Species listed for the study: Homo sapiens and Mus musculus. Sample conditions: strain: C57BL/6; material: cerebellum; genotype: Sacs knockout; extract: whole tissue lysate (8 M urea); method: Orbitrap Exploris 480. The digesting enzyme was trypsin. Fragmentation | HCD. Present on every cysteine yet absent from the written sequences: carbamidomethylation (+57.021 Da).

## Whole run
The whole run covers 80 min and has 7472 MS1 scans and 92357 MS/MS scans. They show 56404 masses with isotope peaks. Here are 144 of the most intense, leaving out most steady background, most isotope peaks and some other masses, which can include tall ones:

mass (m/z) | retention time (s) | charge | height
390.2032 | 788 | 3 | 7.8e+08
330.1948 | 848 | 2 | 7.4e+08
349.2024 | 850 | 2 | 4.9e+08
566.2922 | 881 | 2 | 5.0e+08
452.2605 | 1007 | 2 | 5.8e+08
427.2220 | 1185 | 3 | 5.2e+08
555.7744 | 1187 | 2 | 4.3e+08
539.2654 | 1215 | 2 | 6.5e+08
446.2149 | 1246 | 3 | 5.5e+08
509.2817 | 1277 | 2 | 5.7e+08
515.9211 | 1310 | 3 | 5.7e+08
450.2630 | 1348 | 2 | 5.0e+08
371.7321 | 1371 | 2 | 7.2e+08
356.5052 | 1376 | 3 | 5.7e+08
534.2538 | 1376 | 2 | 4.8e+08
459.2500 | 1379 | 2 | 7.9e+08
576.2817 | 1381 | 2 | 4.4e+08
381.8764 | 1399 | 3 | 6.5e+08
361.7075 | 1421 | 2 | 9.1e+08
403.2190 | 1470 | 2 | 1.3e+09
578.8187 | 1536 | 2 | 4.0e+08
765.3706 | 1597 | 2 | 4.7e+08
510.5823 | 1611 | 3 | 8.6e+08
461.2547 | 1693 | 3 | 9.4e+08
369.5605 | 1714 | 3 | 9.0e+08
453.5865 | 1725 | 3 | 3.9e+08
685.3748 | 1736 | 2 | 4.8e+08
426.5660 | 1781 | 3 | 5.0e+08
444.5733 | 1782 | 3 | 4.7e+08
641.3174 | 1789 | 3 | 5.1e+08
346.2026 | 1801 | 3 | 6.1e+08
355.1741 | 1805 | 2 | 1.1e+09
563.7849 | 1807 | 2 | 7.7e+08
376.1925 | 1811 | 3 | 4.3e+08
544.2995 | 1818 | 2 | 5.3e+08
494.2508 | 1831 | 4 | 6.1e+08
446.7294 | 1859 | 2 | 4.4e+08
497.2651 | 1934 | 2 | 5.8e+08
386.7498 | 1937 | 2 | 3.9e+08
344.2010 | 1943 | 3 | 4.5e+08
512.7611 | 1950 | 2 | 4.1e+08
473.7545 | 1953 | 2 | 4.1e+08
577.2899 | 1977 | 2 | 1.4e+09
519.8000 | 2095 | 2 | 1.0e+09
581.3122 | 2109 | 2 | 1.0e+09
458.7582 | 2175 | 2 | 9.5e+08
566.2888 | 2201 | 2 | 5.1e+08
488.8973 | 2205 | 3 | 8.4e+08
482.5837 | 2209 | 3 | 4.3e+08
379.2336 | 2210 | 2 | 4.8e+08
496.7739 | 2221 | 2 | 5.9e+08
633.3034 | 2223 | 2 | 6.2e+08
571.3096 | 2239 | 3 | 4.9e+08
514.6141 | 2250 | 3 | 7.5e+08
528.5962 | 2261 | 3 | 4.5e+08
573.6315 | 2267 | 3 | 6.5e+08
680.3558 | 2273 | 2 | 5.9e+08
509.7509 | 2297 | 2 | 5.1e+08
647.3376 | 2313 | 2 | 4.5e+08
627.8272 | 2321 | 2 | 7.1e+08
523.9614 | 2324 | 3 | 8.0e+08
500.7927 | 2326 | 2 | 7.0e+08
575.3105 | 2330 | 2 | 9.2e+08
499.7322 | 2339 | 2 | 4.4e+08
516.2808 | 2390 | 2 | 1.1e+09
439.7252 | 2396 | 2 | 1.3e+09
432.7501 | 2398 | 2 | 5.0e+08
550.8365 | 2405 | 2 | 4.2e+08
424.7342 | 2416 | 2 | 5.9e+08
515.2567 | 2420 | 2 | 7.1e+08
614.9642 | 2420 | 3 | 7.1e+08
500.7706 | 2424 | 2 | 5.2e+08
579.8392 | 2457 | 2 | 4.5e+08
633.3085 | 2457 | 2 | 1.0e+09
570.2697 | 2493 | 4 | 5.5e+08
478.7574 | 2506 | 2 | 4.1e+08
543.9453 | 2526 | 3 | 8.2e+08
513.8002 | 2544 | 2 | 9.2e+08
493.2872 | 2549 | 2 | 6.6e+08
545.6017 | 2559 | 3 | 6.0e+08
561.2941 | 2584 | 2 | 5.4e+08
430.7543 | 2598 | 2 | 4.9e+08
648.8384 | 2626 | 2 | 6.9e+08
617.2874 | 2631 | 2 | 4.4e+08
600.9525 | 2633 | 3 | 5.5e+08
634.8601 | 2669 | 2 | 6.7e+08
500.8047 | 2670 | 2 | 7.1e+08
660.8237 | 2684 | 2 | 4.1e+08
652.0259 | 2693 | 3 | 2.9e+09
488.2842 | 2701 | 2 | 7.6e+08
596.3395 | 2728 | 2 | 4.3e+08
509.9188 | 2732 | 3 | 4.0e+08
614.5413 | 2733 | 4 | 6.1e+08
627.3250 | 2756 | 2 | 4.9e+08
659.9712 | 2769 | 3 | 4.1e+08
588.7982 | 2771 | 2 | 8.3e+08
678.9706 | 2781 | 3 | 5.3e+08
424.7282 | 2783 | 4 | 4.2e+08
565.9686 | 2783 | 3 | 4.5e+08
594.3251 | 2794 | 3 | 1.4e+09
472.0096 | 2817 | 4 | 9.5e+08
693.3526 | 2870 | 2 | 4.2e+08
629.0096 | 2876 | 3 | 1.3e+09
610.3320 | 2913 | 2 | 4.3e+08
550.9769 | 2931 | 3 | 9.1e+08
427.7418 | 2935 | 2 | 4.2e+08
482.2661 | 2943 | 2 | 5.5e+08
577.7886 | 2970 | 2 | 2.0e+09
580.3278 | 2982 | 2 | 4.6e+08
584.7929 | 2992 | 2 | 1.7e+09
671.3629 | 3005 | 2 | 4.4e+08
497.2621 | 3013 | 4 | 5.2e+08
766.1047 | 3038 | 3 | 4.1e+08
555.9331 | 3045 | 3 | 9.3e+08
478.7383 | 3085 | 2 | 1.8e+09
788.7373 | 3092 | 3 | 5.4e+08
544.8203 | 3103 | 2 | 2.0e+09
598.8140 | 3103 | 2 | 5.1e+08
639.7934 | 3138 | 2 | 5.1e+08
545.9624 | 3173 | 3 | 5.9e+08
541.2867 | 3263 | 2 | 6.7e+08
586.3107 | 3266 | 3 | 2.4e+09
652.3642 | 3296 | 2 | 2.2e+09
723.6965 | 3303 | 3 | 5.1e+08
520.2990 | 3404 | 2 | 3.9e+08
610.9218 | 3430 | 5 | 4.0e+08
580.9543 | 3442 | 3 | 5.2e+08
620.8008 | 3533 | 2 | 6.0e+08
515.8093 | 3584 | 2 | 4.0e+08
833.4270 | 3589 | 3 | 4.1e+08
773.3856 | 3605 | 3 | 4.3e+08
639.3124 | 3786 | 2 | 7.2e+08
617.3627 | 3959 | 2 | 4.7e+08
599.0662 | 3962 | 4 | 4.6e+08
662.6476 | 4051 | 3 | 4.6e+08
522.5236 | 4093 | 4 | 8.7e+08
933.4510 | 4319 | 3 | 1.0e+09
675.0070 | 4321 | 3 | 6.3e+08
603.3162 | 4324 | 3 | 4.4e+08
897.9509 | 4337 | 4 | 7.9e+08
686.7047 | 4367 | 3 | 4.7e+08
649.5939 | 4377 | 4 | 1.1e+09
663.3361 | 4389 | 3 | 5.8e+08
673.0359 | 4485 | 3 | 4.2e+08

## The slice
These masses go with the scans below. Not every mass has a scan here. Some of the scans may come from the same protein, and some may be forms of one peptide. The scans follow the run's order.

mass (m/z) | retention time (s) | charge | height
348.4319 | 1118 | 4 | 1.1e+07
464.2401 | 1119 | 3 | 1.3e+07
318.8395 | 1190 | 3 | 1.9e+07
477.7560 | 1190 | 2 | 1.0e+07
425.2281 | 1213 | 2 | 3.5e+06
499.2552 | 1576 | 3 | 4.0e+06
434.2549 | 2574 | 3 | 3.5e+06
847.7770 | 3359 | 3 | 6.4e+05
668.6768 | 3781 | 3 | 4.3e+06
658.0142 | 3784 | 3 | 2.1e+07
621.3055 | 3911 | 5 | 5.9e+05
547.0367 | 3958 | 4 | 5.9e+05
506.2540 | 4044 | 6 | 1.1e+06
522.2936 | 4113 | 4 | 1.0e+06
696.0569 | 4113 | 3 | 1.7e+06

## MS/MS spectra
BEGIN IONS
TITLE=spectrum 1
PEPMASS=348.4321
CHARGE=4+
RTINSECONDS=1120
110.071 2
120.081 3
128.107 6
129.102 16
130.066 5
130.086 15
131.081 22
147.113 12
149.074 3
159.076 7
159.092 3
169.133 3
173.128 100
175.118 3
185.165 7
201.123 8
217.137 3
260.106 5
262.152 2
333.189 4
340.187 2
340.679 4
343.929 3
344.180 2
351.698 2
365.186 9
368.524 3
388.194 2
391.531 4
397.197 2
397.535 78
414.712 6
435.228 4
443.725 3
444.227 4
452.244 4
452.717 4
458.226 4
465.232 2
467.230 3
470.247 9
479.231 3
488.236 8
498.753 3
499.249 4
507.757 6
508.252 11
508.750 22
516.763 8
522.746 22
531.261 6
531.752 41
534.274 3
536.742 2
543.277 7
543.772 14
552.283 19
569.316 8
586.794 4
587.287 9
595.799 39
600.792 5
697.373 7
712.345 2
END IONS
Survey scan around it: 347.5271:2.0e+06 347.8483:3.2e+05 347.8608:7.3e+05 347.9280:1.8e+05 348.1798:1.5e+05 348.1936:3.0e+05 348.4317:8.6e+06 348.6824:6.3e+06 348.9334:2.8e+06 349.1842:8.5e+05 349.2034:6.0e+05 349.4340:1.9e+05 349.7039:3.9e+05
Peptide: SLSAERERWEK (very high, 99%)
Protein: Cytoplasmic dynein 1 heavy chain 1 (Dync1h1, Q9JHU4)
Ions assigned: 129.102 y1-18, 130.066 y2-17^2, 130.086 y1-17, 131.081 internal SA-28, 147.113 y1, 159.076 internal SA, 159.092 imm(W), 173.128 a2, 201.123 b2, 343.929 precursor-18^4, 344.180 precursor-18^4 iso1, 365.186 y5-18^2, 368.524 y8^3, 397.535 y9^3, 435.228 y10^3, 443.725 y6-17^2, 444.227 y3-18, 452.244 y6^2, 488.236 b5, 507.757 y7-18^2, 508.252 y7-17^2, 516.763 y7^2, 543.277 y8-18^2, 543.772 y8-17^2, 552.283 y8^2, 586.794 y9-18^2, 587.287 y9-17^2, 595.799 y9^2
Probably co-isolated: VLMQVHASR, 3+, precursor 347.53. Ions: 175.118 y1, 262.152 y2, 333.189 y3, 470.247 y4, 569.316 y5, 697.373 y6

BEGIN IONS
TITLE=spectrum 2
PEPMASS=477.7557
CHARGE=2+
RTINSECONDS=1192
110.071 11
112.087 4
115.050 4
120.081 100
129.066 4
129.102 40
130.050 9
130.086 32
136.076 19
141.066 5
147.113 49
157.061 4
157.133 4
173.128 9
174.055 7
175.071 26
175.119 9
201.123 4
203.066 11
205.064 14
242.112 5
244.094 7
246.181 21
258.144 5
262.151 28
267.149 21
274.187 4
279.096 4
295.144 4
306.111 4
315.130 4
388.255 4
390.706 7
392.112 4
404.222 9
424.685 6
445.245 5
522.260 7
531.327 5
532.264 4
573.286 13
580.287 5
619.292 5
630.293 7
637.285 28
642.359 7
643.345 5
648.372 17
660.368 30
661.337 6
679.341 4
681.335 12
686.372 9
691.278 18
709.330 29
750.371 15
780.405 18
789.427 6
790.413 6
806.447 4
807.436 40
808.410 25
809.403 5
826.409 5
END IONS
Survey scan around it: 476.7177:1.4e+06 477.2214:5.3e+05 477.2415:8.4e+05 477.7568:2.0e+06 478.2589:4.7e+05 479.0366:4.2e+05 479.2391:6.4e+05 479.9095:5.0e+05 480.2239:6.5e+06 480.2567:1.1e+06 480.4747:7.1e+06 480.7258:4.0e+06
Peptide: FFEREVK (very high, 99%)
Protein: Cytoplasmic dynein 1 heavy chain 1 (Dync1h1, Q9JHU4)
Ions assigned: 112.087 imm(R-17), 120.081 imm(F), 129.102 y1-18, 130.086 y1-17, 147.113 y1, 246.181 y2, 267.149 a2, 295.144 b2, 404.222 y6^2, 531.327 y4, 580.287 b4, 642.359 y5-18, 643.345 y5-17, 660.368 y5, 681.335 a5, 709.330 b5, 789.427 y6-18, 790.413 y6-17, 807.436 y6

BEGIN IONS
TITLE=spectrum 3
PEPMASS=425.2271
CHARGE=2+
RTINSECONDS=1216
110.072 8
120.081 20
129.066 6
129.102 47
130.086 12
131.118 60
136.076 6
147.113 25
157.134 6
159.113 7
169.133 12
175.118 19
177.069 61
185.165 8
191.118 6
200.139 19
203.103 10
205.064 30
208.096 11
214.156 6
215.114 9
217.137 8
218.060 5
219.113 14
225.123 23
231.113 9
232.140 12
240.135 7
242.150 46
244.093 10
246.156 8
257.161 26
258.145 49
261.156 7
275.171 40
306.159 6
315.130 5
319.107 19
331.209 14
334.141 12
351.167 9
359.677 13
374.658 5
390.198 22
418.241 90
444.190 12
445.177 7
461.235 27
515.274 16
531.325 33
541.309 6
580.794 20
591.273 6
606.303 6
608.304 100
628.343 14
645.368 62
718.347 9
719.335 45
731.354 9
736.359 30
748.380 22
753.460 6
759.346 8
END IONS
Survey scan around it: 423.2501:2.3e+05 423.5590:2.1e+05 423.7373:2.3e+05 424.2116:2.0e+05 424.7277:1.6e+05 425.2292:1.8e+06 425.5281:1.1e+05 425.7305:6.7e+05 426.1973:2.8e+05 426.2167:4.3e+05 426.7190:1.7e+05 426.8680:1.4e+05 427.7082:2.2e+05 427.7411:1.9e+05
Peptide: IQFADQK (very high, 99%)
Protein: Putative adenosylhomocysteinase 3 (Ahcyl2, Q68FL4)
Ions assigned: 120.081 imm(F), 129.102 y1-18, 130.086 y1-17, 147.113 y1, 214.156 a2, 225.123 b2-17, 242.150 b2, 257.161 y2-18, 258.145 y2-17, 275.171 y2, 315.130 internal ADQ, 334.141 internal FAD, 359.677 y6-18^2, 390.198 y3, 461.235 y4, 591.273 y5-17, 608.304 y5, 718.347 y6-18, 719.335 y6-17, 736.359 y6

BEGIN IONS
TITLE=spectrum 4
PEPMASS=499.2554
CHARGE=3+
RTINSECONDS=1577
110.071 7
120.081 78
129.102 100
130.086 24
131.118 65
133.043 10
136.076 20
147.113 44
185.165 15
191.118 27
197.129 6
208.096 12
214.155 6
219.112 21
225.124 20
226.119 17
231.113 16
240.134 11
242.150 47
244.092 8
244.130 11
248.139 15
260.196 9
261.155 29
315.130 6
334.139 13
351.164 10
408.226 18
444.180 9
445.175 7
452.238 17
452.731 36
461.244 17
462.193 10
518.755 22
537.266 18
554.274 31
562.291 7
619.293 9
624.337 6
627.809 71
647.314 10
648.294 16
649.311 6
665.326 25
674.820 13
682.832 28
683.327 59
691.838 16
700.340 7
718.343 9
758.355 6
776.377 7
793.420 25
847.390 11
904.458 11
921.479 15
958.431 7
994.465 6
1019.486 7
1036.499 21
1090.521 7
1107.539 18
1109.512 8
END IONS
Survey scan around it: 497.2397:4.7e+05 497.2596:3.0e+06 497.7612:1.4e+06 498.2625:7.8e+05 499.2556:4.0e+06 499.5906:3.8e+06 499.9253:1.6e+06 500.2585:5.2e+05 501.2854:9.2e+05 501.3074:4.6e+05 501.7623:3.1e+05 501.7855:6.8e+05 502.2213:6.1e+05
Relative to scan 3, this peptide measures about 646.30 Da heavier. Recurring here: that scan's b2 and y1. Moved by the same mass: that scan's y2 to 921.479 (y7 here), y3 to 1036.499 (y8 here), y4 to 1107.539 (y9 here).
Peptide: IQFADQKQEFNK (very high, 99%)
Protein: Putative adenosylhomocysteinase 3 (Ahcyl2, Q68FL4)
Ions assigned: 120.081 imm(F), 129.102 y1-18, 130.086 y1-17, 147.113 y1, 191.118 internal FA-28, 214.155 a2, 219.112 internal FA, 225.124 b2-17, 242.150 b2, 244.092 internal DQ, 244.130 y2-17, 261.155 y2, 315.130 internal ADQ, 334.139 internal FAD, 408.226 y3, 452.238 y7-18^2, 452.731 y7-17^2, 461.244 y7^2, 518.755 y8^2, 537.266 y4, 554.274 y9^2, 619.293 y10-17^2, 627.809 y10^2, 647.314 y5-18, 648.294 y5-17, 665.326 y5, 682.832 y11-18^2, 683.327 y11-17^2, 691.838 y11^2, 793.420 y6, 904.458 y7-17, 921.479 y7, 1019.486 y8-17, 1036.499 y8, 1090.521 y9-17, 1107.539 y9

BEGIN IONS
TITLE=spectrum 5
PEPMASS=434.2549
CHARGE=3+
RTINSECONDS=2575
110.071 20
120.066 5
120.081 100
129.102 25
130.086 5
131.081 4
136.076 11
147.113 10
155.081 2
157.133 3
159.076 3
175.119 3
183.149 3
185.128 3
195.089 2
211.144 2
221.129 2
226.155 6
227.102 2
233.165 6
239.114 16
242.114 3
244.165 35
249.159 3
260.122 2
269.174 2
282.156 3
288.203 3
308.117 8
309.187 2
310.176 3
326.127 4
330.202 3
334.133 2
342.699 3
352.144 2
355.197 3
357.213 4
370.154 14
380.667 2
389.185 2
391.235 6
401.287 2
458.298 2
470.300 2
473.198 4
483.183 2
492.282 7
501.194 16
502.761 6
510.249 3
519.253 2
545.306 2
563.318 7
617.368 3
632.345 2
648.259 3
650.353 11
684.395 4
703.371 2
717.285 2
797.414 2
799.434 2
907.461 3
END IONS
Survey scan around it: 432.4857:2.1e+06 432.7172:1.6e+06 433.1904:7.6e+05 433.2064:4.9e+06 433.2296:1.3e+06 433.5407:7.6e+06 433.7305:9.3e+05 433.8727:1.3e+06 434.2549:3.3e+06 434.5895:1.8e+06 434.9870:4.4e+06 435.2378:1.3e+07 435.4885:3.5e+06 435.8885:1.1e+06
Peptide: FIKLDPEKPLT (low, 60%)
Protein: Acyl-coenzyme A thioesterase THEM4 (Them4, Q3UUI3), if the peptide is right
Ions assigned: 120.066 y1, 120.081 imm(F), 233.165 a2, 309.187 b5^2, 330.202 y3, 342.699 y6^2, 355.197 internal PEK, 357.213 internal KLD, 458.298 y4, 470.300 internal IKLD, 617.368 b5, 684.395 y6

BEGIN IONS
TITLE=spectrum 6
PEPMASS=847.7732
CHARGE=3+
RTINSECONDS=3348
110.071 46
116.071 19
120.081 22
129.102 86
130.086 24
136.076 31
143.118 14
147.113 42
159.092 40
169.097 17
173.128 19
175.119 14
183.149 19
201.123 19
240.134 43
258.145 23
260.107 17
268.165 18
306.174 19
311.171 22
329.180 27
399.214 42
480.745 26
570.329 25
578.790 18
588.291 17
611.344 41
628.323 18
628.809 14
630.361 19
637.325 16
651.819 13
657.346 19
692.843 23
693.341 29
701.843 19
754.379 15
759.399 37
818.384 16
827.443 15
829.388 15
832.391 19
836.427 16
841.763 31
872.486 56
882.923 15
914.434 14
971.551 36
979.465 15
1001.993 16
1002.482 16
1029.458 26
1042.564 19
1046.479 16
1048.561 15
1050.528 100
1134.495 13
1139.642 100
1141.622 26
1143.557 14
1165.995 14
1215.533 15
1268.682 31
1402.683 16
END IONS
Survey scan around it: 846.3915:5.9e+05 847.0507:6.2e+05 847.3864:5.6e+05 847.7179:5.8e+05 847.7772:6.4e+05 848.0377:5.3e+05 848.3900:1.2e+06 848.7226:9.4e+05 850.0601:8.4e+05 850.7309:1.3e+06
Peptide: QMSVKEDLDKVEPAVIEAQNAVK (high, 90%)
Protein: Cytoplasmic dynein 1 heavy chain 1 (Dync1h1, Q9JHU4)
Ions assigned: 129.102 y1-18, 130.086 y1-17, 147.113 y1, 169.097 internal PA, 240.134 internal KE-18, 258.145 internal KE, 260.107 b2, 268.165 internal PAV, 570.329 y11^2, 578.790 b10-18^2, 628.323 b11-18^2, 628.809 b11-17^2, 630.361 y6, 637.325 b11^2, 692.843 b12-18^2, 693.341 b12-17^2, 701.843 b12^2, 759.399 y7, 818.384 b7, 841.763 precursor-18^3, 872.486 y8, 914.434 b8-17, 971.551 y9, 1029.458 b9-17, 1046.479 b9, 1048.561 y19^2, 1139.642 y11, 1141.622 y21^2, 1268.682 y12, 1402.683 b12

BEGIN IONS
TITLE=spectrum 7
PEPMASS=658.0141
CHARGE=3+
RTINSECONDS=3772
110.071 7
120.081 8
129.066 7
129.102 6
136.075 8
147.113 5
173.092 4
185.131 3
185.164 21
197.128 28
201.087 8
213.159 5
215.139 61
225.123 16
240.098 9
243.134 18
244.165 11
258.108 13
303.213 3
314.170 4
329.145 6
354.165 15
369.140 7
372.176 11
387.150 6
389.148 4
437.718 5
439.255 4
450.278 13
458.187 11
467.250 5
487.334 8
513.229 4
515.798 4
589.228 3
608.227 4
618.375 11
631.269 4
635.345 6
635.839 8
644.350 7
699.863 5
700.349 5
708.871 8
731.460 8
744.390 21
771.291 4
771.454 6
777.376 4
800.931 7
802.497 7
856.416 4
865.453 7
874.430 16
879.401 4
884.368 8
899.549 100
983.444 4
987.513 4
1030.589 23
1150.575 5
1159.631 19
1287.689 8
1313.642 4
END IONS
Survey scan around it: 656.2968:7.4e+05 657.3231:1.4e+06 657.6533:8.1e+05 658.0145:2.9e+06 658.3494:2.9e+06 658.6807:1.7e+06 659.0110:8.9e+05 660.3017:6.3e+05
Peptide: EIEIAEQEMPALMALRK (very high, 99%)
Protein: Putative adenosylhomocysteinase 3 (Ahcyl2, Q68FL4)
Ions assigned: 129.102 y1-18, 147.113 y1, 173.092 internal AE-28, 201.087 internal AE, 215.139 a2, 225.123 b2-18, 240.098 internal EQ-18, 243.134 b2, 258.108 internal EQ, 303.213 y2, 314.170 internal EIA, 329.145 internal AEQ, 354.165 b3-18, 369.140 internal EQE-18, 372.176 b3, 387.150 internal EQE, 389.148 internal QEM, 450.278 y8^2, 458.187 internal AEQE, 467.250 b4-18, 487.334 y4, 515.798 y9^2, 618.375 y5, 635.345 y11-18^2, 635.839 y11-17^2, 644.350 y11^2, 699.863 y12-18^2, 708.871 y12^2, 731.460 y6, 744.390 y13^2, 800.931 y14^2, 802.497 y7, 865.453 y15^2, 899.549 y8, 1030.589 y9, 1159.631 y10, 1287.689 y11

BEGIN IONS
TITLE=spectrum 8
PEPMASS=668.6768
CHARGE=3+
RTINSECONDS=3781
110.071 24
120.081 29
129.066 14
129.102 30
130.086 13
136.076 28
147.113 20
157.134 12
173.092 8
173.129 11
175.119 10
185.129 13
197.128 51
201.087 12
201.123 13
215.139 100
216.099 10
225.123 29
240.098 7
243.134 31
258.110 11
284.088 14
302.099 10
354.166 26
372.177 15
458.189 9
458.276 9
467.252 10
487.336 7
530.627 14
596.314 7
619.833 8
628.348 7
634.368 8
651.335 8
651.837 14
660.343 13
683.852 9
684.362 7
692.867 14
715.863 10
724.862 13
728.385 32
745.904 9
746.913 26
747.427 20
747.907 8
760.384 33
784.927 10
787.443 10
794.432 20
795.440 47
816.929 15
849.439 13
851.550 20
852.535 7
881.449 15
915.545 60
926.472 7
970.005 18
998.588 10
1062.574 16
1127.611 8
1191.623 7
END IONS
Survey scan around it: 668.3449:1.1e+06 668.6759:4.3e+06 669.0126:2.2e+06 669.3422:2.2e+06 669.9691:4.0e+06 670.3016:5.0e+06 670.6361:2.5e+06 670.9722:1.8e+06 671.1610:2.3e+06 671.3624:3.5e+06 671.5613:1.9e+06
Against scan 7, the neutral mass is about 31.99 Da heavier. Shared peaks include scan 7's b2, b3, y1 and y4. Shifted by that mass, divided by the ion's charge: that scan's y9 to 1062.574, y10 to 1191.623, y11^2 to 660.343, y12^2 to 724.862, y13^2 to 760.384.
Peptide: EIEIAEQEM[Oxidation]PALM[Oxidation]ALRK (very high, 99%)
Protein: Putative adenosylhomocysteinase 3 (Ahcyl2, Q68FL4)
Ions assigned: 129.102 y1-18, 130.086 y1-17, 147.113 y1, 157.134 internal IA-28, 173.092 internal AE-28, 185.129 internal IA, 201.087 internal AE, 215.139 a2, 225.123 b2-18, 240.098 internal EQ-18, 243.134 b2, 258.110 internal EQ, 354.166 b3-18, 372.177 b3, 458.189 internal AEQE, 458.276 y8^2, 467.252 b4-18, 487.336 y4, 596.314 y10^2, 628.348 y11-64^2, 634.368 y5, 651.335 y11-18^2, 651.837 y11-17^2, 660.343 y11^2, 692.867 y12-64^2, 715.863 y12-18^2, 724.862 y12^2, 728.385 y13-64^2, 760.384 y13^2, 784.927 y14-64^2, 816.929 y14^2, 851.550 y8-64, 881.449 y15^2, 915.545 y8, 998.588 y9-64, 1062.574 y9, 1191.623 y10

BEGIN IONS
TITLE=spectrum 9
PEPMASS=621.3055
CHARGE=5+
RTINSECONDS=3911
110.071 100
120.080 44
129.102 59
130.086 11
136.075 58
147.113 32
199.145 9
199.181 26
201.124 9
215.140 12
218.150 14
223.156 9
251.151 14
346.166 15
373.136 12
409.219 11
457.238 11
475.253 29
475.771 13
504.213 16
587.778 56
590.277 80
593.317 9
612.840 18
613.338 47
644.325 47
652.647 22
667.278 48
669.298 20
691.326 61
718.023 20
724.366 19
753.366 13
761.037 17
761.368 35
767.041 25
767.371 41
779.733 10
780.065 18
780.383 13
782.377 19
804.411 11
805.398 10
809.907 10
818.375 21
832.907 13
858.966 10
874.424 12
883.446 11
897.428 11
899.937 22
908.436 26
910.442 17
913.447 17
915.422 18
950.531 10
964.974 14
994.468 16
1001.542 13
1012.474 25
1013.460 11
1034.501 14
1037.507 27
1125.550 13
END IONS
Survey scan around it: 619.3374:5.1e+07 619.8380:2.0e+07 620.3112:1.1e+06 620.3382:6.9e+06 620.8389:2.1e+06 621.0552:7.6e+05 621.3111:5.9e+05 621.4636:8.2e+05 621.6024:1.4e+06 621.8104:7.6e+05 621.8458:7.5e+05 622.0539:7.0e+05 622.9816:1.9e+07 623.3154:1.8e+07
Peptide: KMDEYVASLHLPTFDAHLTELTDEQAK (very high, 99%)
Protein: Putative adenosylhomocysteinase 3 (Ahcyl2, Q68FL4)
Ions assigned: 110.071 imm(H), 120.080 imm(F), 129.102 y1-18, 130.086 y1-17, 136.075 imm(Y), 147.113 y1, 201.124 y2-17, 215.140 internal LT, 218.150 y2, 223.156 internal LH-28, 251.151 internal LH, 346.166 y6^2, 373.136 internal DEQ, 409.219 internal ASLH, 457.238 y4-18, 475.253 y4, 504.213 b4, 587.778 b10^2, 590.277 y5, 644.325 b11^2, 652.647 b17^3, 667.278 b5, 669.298 internal PTFDAH, 691.326 y6, 767.041 b20^3, 767.371 b20^3 iso1, 779.733 y21^3, 780.065 y21^3 iso1, 804.411 y7, 874.424 b15^2, 899.937 y16-17^2, 908.436 y16^2, 964.974 y17^2, 1034.501 y9, 1037.507 b9

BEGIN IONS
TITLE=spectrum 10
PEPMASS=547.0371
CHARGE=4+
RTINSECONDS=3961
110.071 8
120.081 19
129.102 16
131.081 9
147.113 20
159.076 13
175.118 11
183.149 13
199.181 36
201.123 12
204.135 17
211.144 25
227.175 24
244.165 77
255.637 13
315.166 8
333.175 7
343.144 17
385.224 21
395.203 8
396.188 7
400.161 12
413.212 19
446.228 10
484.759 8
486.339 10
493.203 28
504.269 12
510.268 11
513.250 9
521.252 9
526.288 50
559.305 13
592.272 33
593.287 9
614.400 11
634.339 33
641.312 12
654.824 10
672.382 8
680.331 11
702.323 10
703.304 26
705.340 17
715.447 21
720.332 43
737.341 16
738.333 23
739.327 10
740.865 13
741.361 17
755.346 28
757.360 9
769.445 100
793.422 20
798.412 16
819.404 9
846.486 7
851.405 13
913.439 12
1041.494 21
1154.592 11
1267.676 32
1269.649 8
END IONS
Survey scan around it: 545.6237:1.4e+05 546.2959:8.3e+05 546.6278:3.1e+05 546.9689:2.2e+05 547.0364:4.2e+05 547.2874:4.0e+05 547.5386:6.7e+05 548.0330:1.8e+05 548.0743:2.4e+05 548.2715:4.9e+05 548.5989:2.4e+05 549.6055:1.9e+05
Peptide: LLQDVRQDLADVVQVCEGK (very high, 99%)
Protein: Cytoplasmic dynein 1 heavy chain 1 (Dync1h1, Q9JHU4)
Ions assigned: 129.102 y1-18, 147.113 y1, 199.181 a2, 204.135 y2, 227.175 b2, 315.166 y3-18, 333.175 y3, 484.759 b8^2, 493.203 y4, 592.272 y5, 634.339 b11^2, 702.323 y6-18, 703.304 y6-17, 720.332 y6, 819.404 y7, 1267.676 b11

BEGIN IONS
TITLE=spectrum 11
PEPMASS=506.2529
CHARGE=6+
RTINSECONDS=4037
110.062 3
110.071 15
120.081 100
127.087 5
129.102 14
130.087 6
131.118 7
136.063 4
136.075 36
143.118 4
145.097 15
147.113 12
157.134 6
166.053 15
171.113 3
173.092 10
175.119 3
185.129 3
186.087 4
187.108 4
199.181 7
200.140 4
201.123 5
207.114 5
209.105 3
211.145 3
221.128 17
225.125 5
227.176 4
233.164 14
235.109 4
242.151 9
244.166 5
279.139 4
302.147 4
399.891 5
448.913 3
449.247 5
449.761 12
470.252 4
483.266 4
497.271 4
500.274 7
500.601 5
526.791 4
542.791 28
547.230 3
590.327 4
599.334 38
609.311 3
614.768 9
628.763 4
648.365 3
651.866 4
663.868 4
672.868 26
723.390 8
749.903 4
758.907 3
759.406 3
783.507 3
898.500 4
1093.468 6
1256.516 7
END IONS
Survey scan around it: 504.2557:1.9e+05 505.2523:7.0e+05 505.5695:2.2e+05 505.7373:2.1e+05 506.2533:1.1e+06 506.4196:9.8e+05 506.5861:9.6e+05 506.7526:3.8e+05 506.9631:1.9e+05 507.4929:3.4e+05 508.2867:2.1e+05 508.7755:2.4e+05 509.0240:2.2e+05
Peptide: LQEGYDHSYYFIATFIADHIRHHAK (high, 90%)
Protein: S-formylglutathione hydrolase (Esd, Q9R0P3)
Ions assigned: 110.071 imm(H), 120.081 imm(F), 129.102 y1-18, 130.087 y1-17, 136.075 imm(Y), 145.097 internal AT-28, 147.113 y1, 157.134 internal IA-28, 173.092 internal AT, 185.129 internal IA, 200.140 y2-18, 201.123 y2-17, 209.105 internal HA, 225.125 b2-17, 242.151 b2, 399.891 y10^3, 448.913 y11^3, 449.247 y11^3 iso1, 449.761 y7^2, 542.791 y9^2, 547.230 b9^2, 590.327 y10-18^2, 599.334 y10^2, 628.763 b10^2, 648.365 y5, 663.868 y11-18^2, 672.868 y11^2, 723.390 y12^2, 749.903 y13-18^2, 758.907 y13^2, 759.406 y13^2 iso1, 898.500 y7, 1093.468 b9, 1256.516 b10

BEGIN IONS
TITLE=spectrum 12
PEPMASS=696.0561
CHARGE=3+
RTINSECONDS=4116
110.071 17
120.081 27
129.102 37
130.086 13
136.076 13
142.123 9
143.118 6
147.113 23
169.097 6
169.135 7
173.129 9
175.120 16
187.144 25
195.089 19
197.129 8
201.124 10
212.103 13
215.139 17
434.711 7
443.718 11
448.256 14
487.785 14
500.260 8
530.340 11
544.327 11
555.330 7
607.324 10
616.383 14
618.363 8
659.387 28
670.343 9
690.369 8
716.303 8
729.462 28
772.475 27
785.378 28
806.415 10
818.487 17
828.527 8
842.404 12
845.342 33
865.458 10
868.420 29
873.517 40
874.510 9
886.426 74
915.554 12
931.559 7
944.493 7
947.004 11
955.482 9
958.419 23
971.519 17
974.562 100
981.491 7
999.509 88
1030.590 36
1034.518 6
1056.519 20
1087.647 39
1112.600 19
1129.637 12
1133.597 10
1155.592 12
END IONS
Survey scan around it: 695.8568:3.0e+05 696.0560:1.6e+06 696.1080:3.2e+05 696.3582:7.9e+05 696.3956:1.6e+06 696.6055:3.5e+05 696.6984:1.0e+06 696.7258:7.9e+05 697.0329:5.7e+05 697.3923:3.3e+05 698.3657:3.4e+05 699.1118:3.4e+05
Peptide: GRILDDDTIITTLENLKR (very high, 99%)
Protein: Cytoplasmic dynein 1 heavy chain 1 (Dync1h1, Q9JHU4)
Ions assigned: 175.120 y1, 187.144 internal TI-28, 197.129 internal TI-18, 215.139 internal TI, 434.711 b8-18^2, 443.718 b8^2, 487.785 y8^2, 500.260 b9^2, 530.340 y4, 544.327 y9^2, 555.330 b5, 607.324 b11^2, 659.387 y5, 670.343 b6, 772.475 y6, 785.378 b7, 868.420 b8-18, 873.517 y7, 886.426 b8, 971.519 a9, 974.562 y8, 981.491 b9-18, 999.509 b9, 1087.647 y9, 1112.600 b10
Probably co-isolated: GHYTEGAELVDSVLDVVRK, 3+, precursor 696.36. Ions: 147.113 y1, 195.089 b2, 716.303 b7, 729.462 y6, 828.527 y7, 845.342 b8, 1030.590 y9

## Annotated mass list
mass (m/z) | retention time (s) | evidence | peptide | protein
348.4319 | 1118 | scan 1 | SLSAERERWEK | Dync1h1
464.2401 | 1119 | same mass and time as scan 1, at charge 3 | SLSAERERWEK | Dync1h1
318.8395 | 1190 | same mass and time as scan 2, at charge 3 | FFEREVK | Dync1h1
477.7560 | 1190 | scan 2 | FFEREVK | Dync1h1
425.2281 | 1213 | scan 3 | IQFADQK | Ahcyl2
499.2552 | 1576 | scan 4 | IQFADQKQEFNK | Ahcyl2
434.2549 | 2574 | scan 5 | FIKLDPEKPLT (uncertain) | Them4, if the peptide is right
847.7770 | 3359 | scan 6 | QMSVKEDLDKVEPAVIEAQNAVK | Dync1h1
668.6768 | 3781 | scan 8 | EIEIAEQEM[Oxidation]PALM[Oxidation]ALRK | Ahcyl2
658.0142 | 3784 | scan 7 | EIEIAEQEMPALMALRK | Ahcyl2
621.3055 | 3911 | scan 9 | KMDEYVASLHLPTFDAHLTELTDEQAK | Ahcyl2
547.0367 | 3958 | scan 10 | LLQDVRQDLADVVQVCEGK | Dync1h1
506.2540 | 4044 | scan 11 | LQEGYDHSYYFIATFIADHIRHHAK | Esd
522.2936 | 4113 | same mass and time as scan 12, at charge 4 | GRILDDDTIITTLENLKR | Dync1h1
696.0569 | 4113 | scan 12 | GRILDDDTIITTLENLKR | Dync1h1

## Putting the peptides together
- Scans 1, 2, 6, 10 and 12: 5 peptides of Cytoplasmic dynein 1 heavy chain 1 (Dync1h1, Q9JHU4). These scans cover residues 3273-3295, 3479-3489, 3756-3773, 4410-4416 and 4421-4439 of its 4644 residues.
- Scans 3, 4, 7, 8 and 9: 4 peptides of Putative adenosylhomocysteinase 3 (Ahcyl2, Q68FL4). These scans cover residues 125-136, 202-218 and 570-596 of its 613 residues.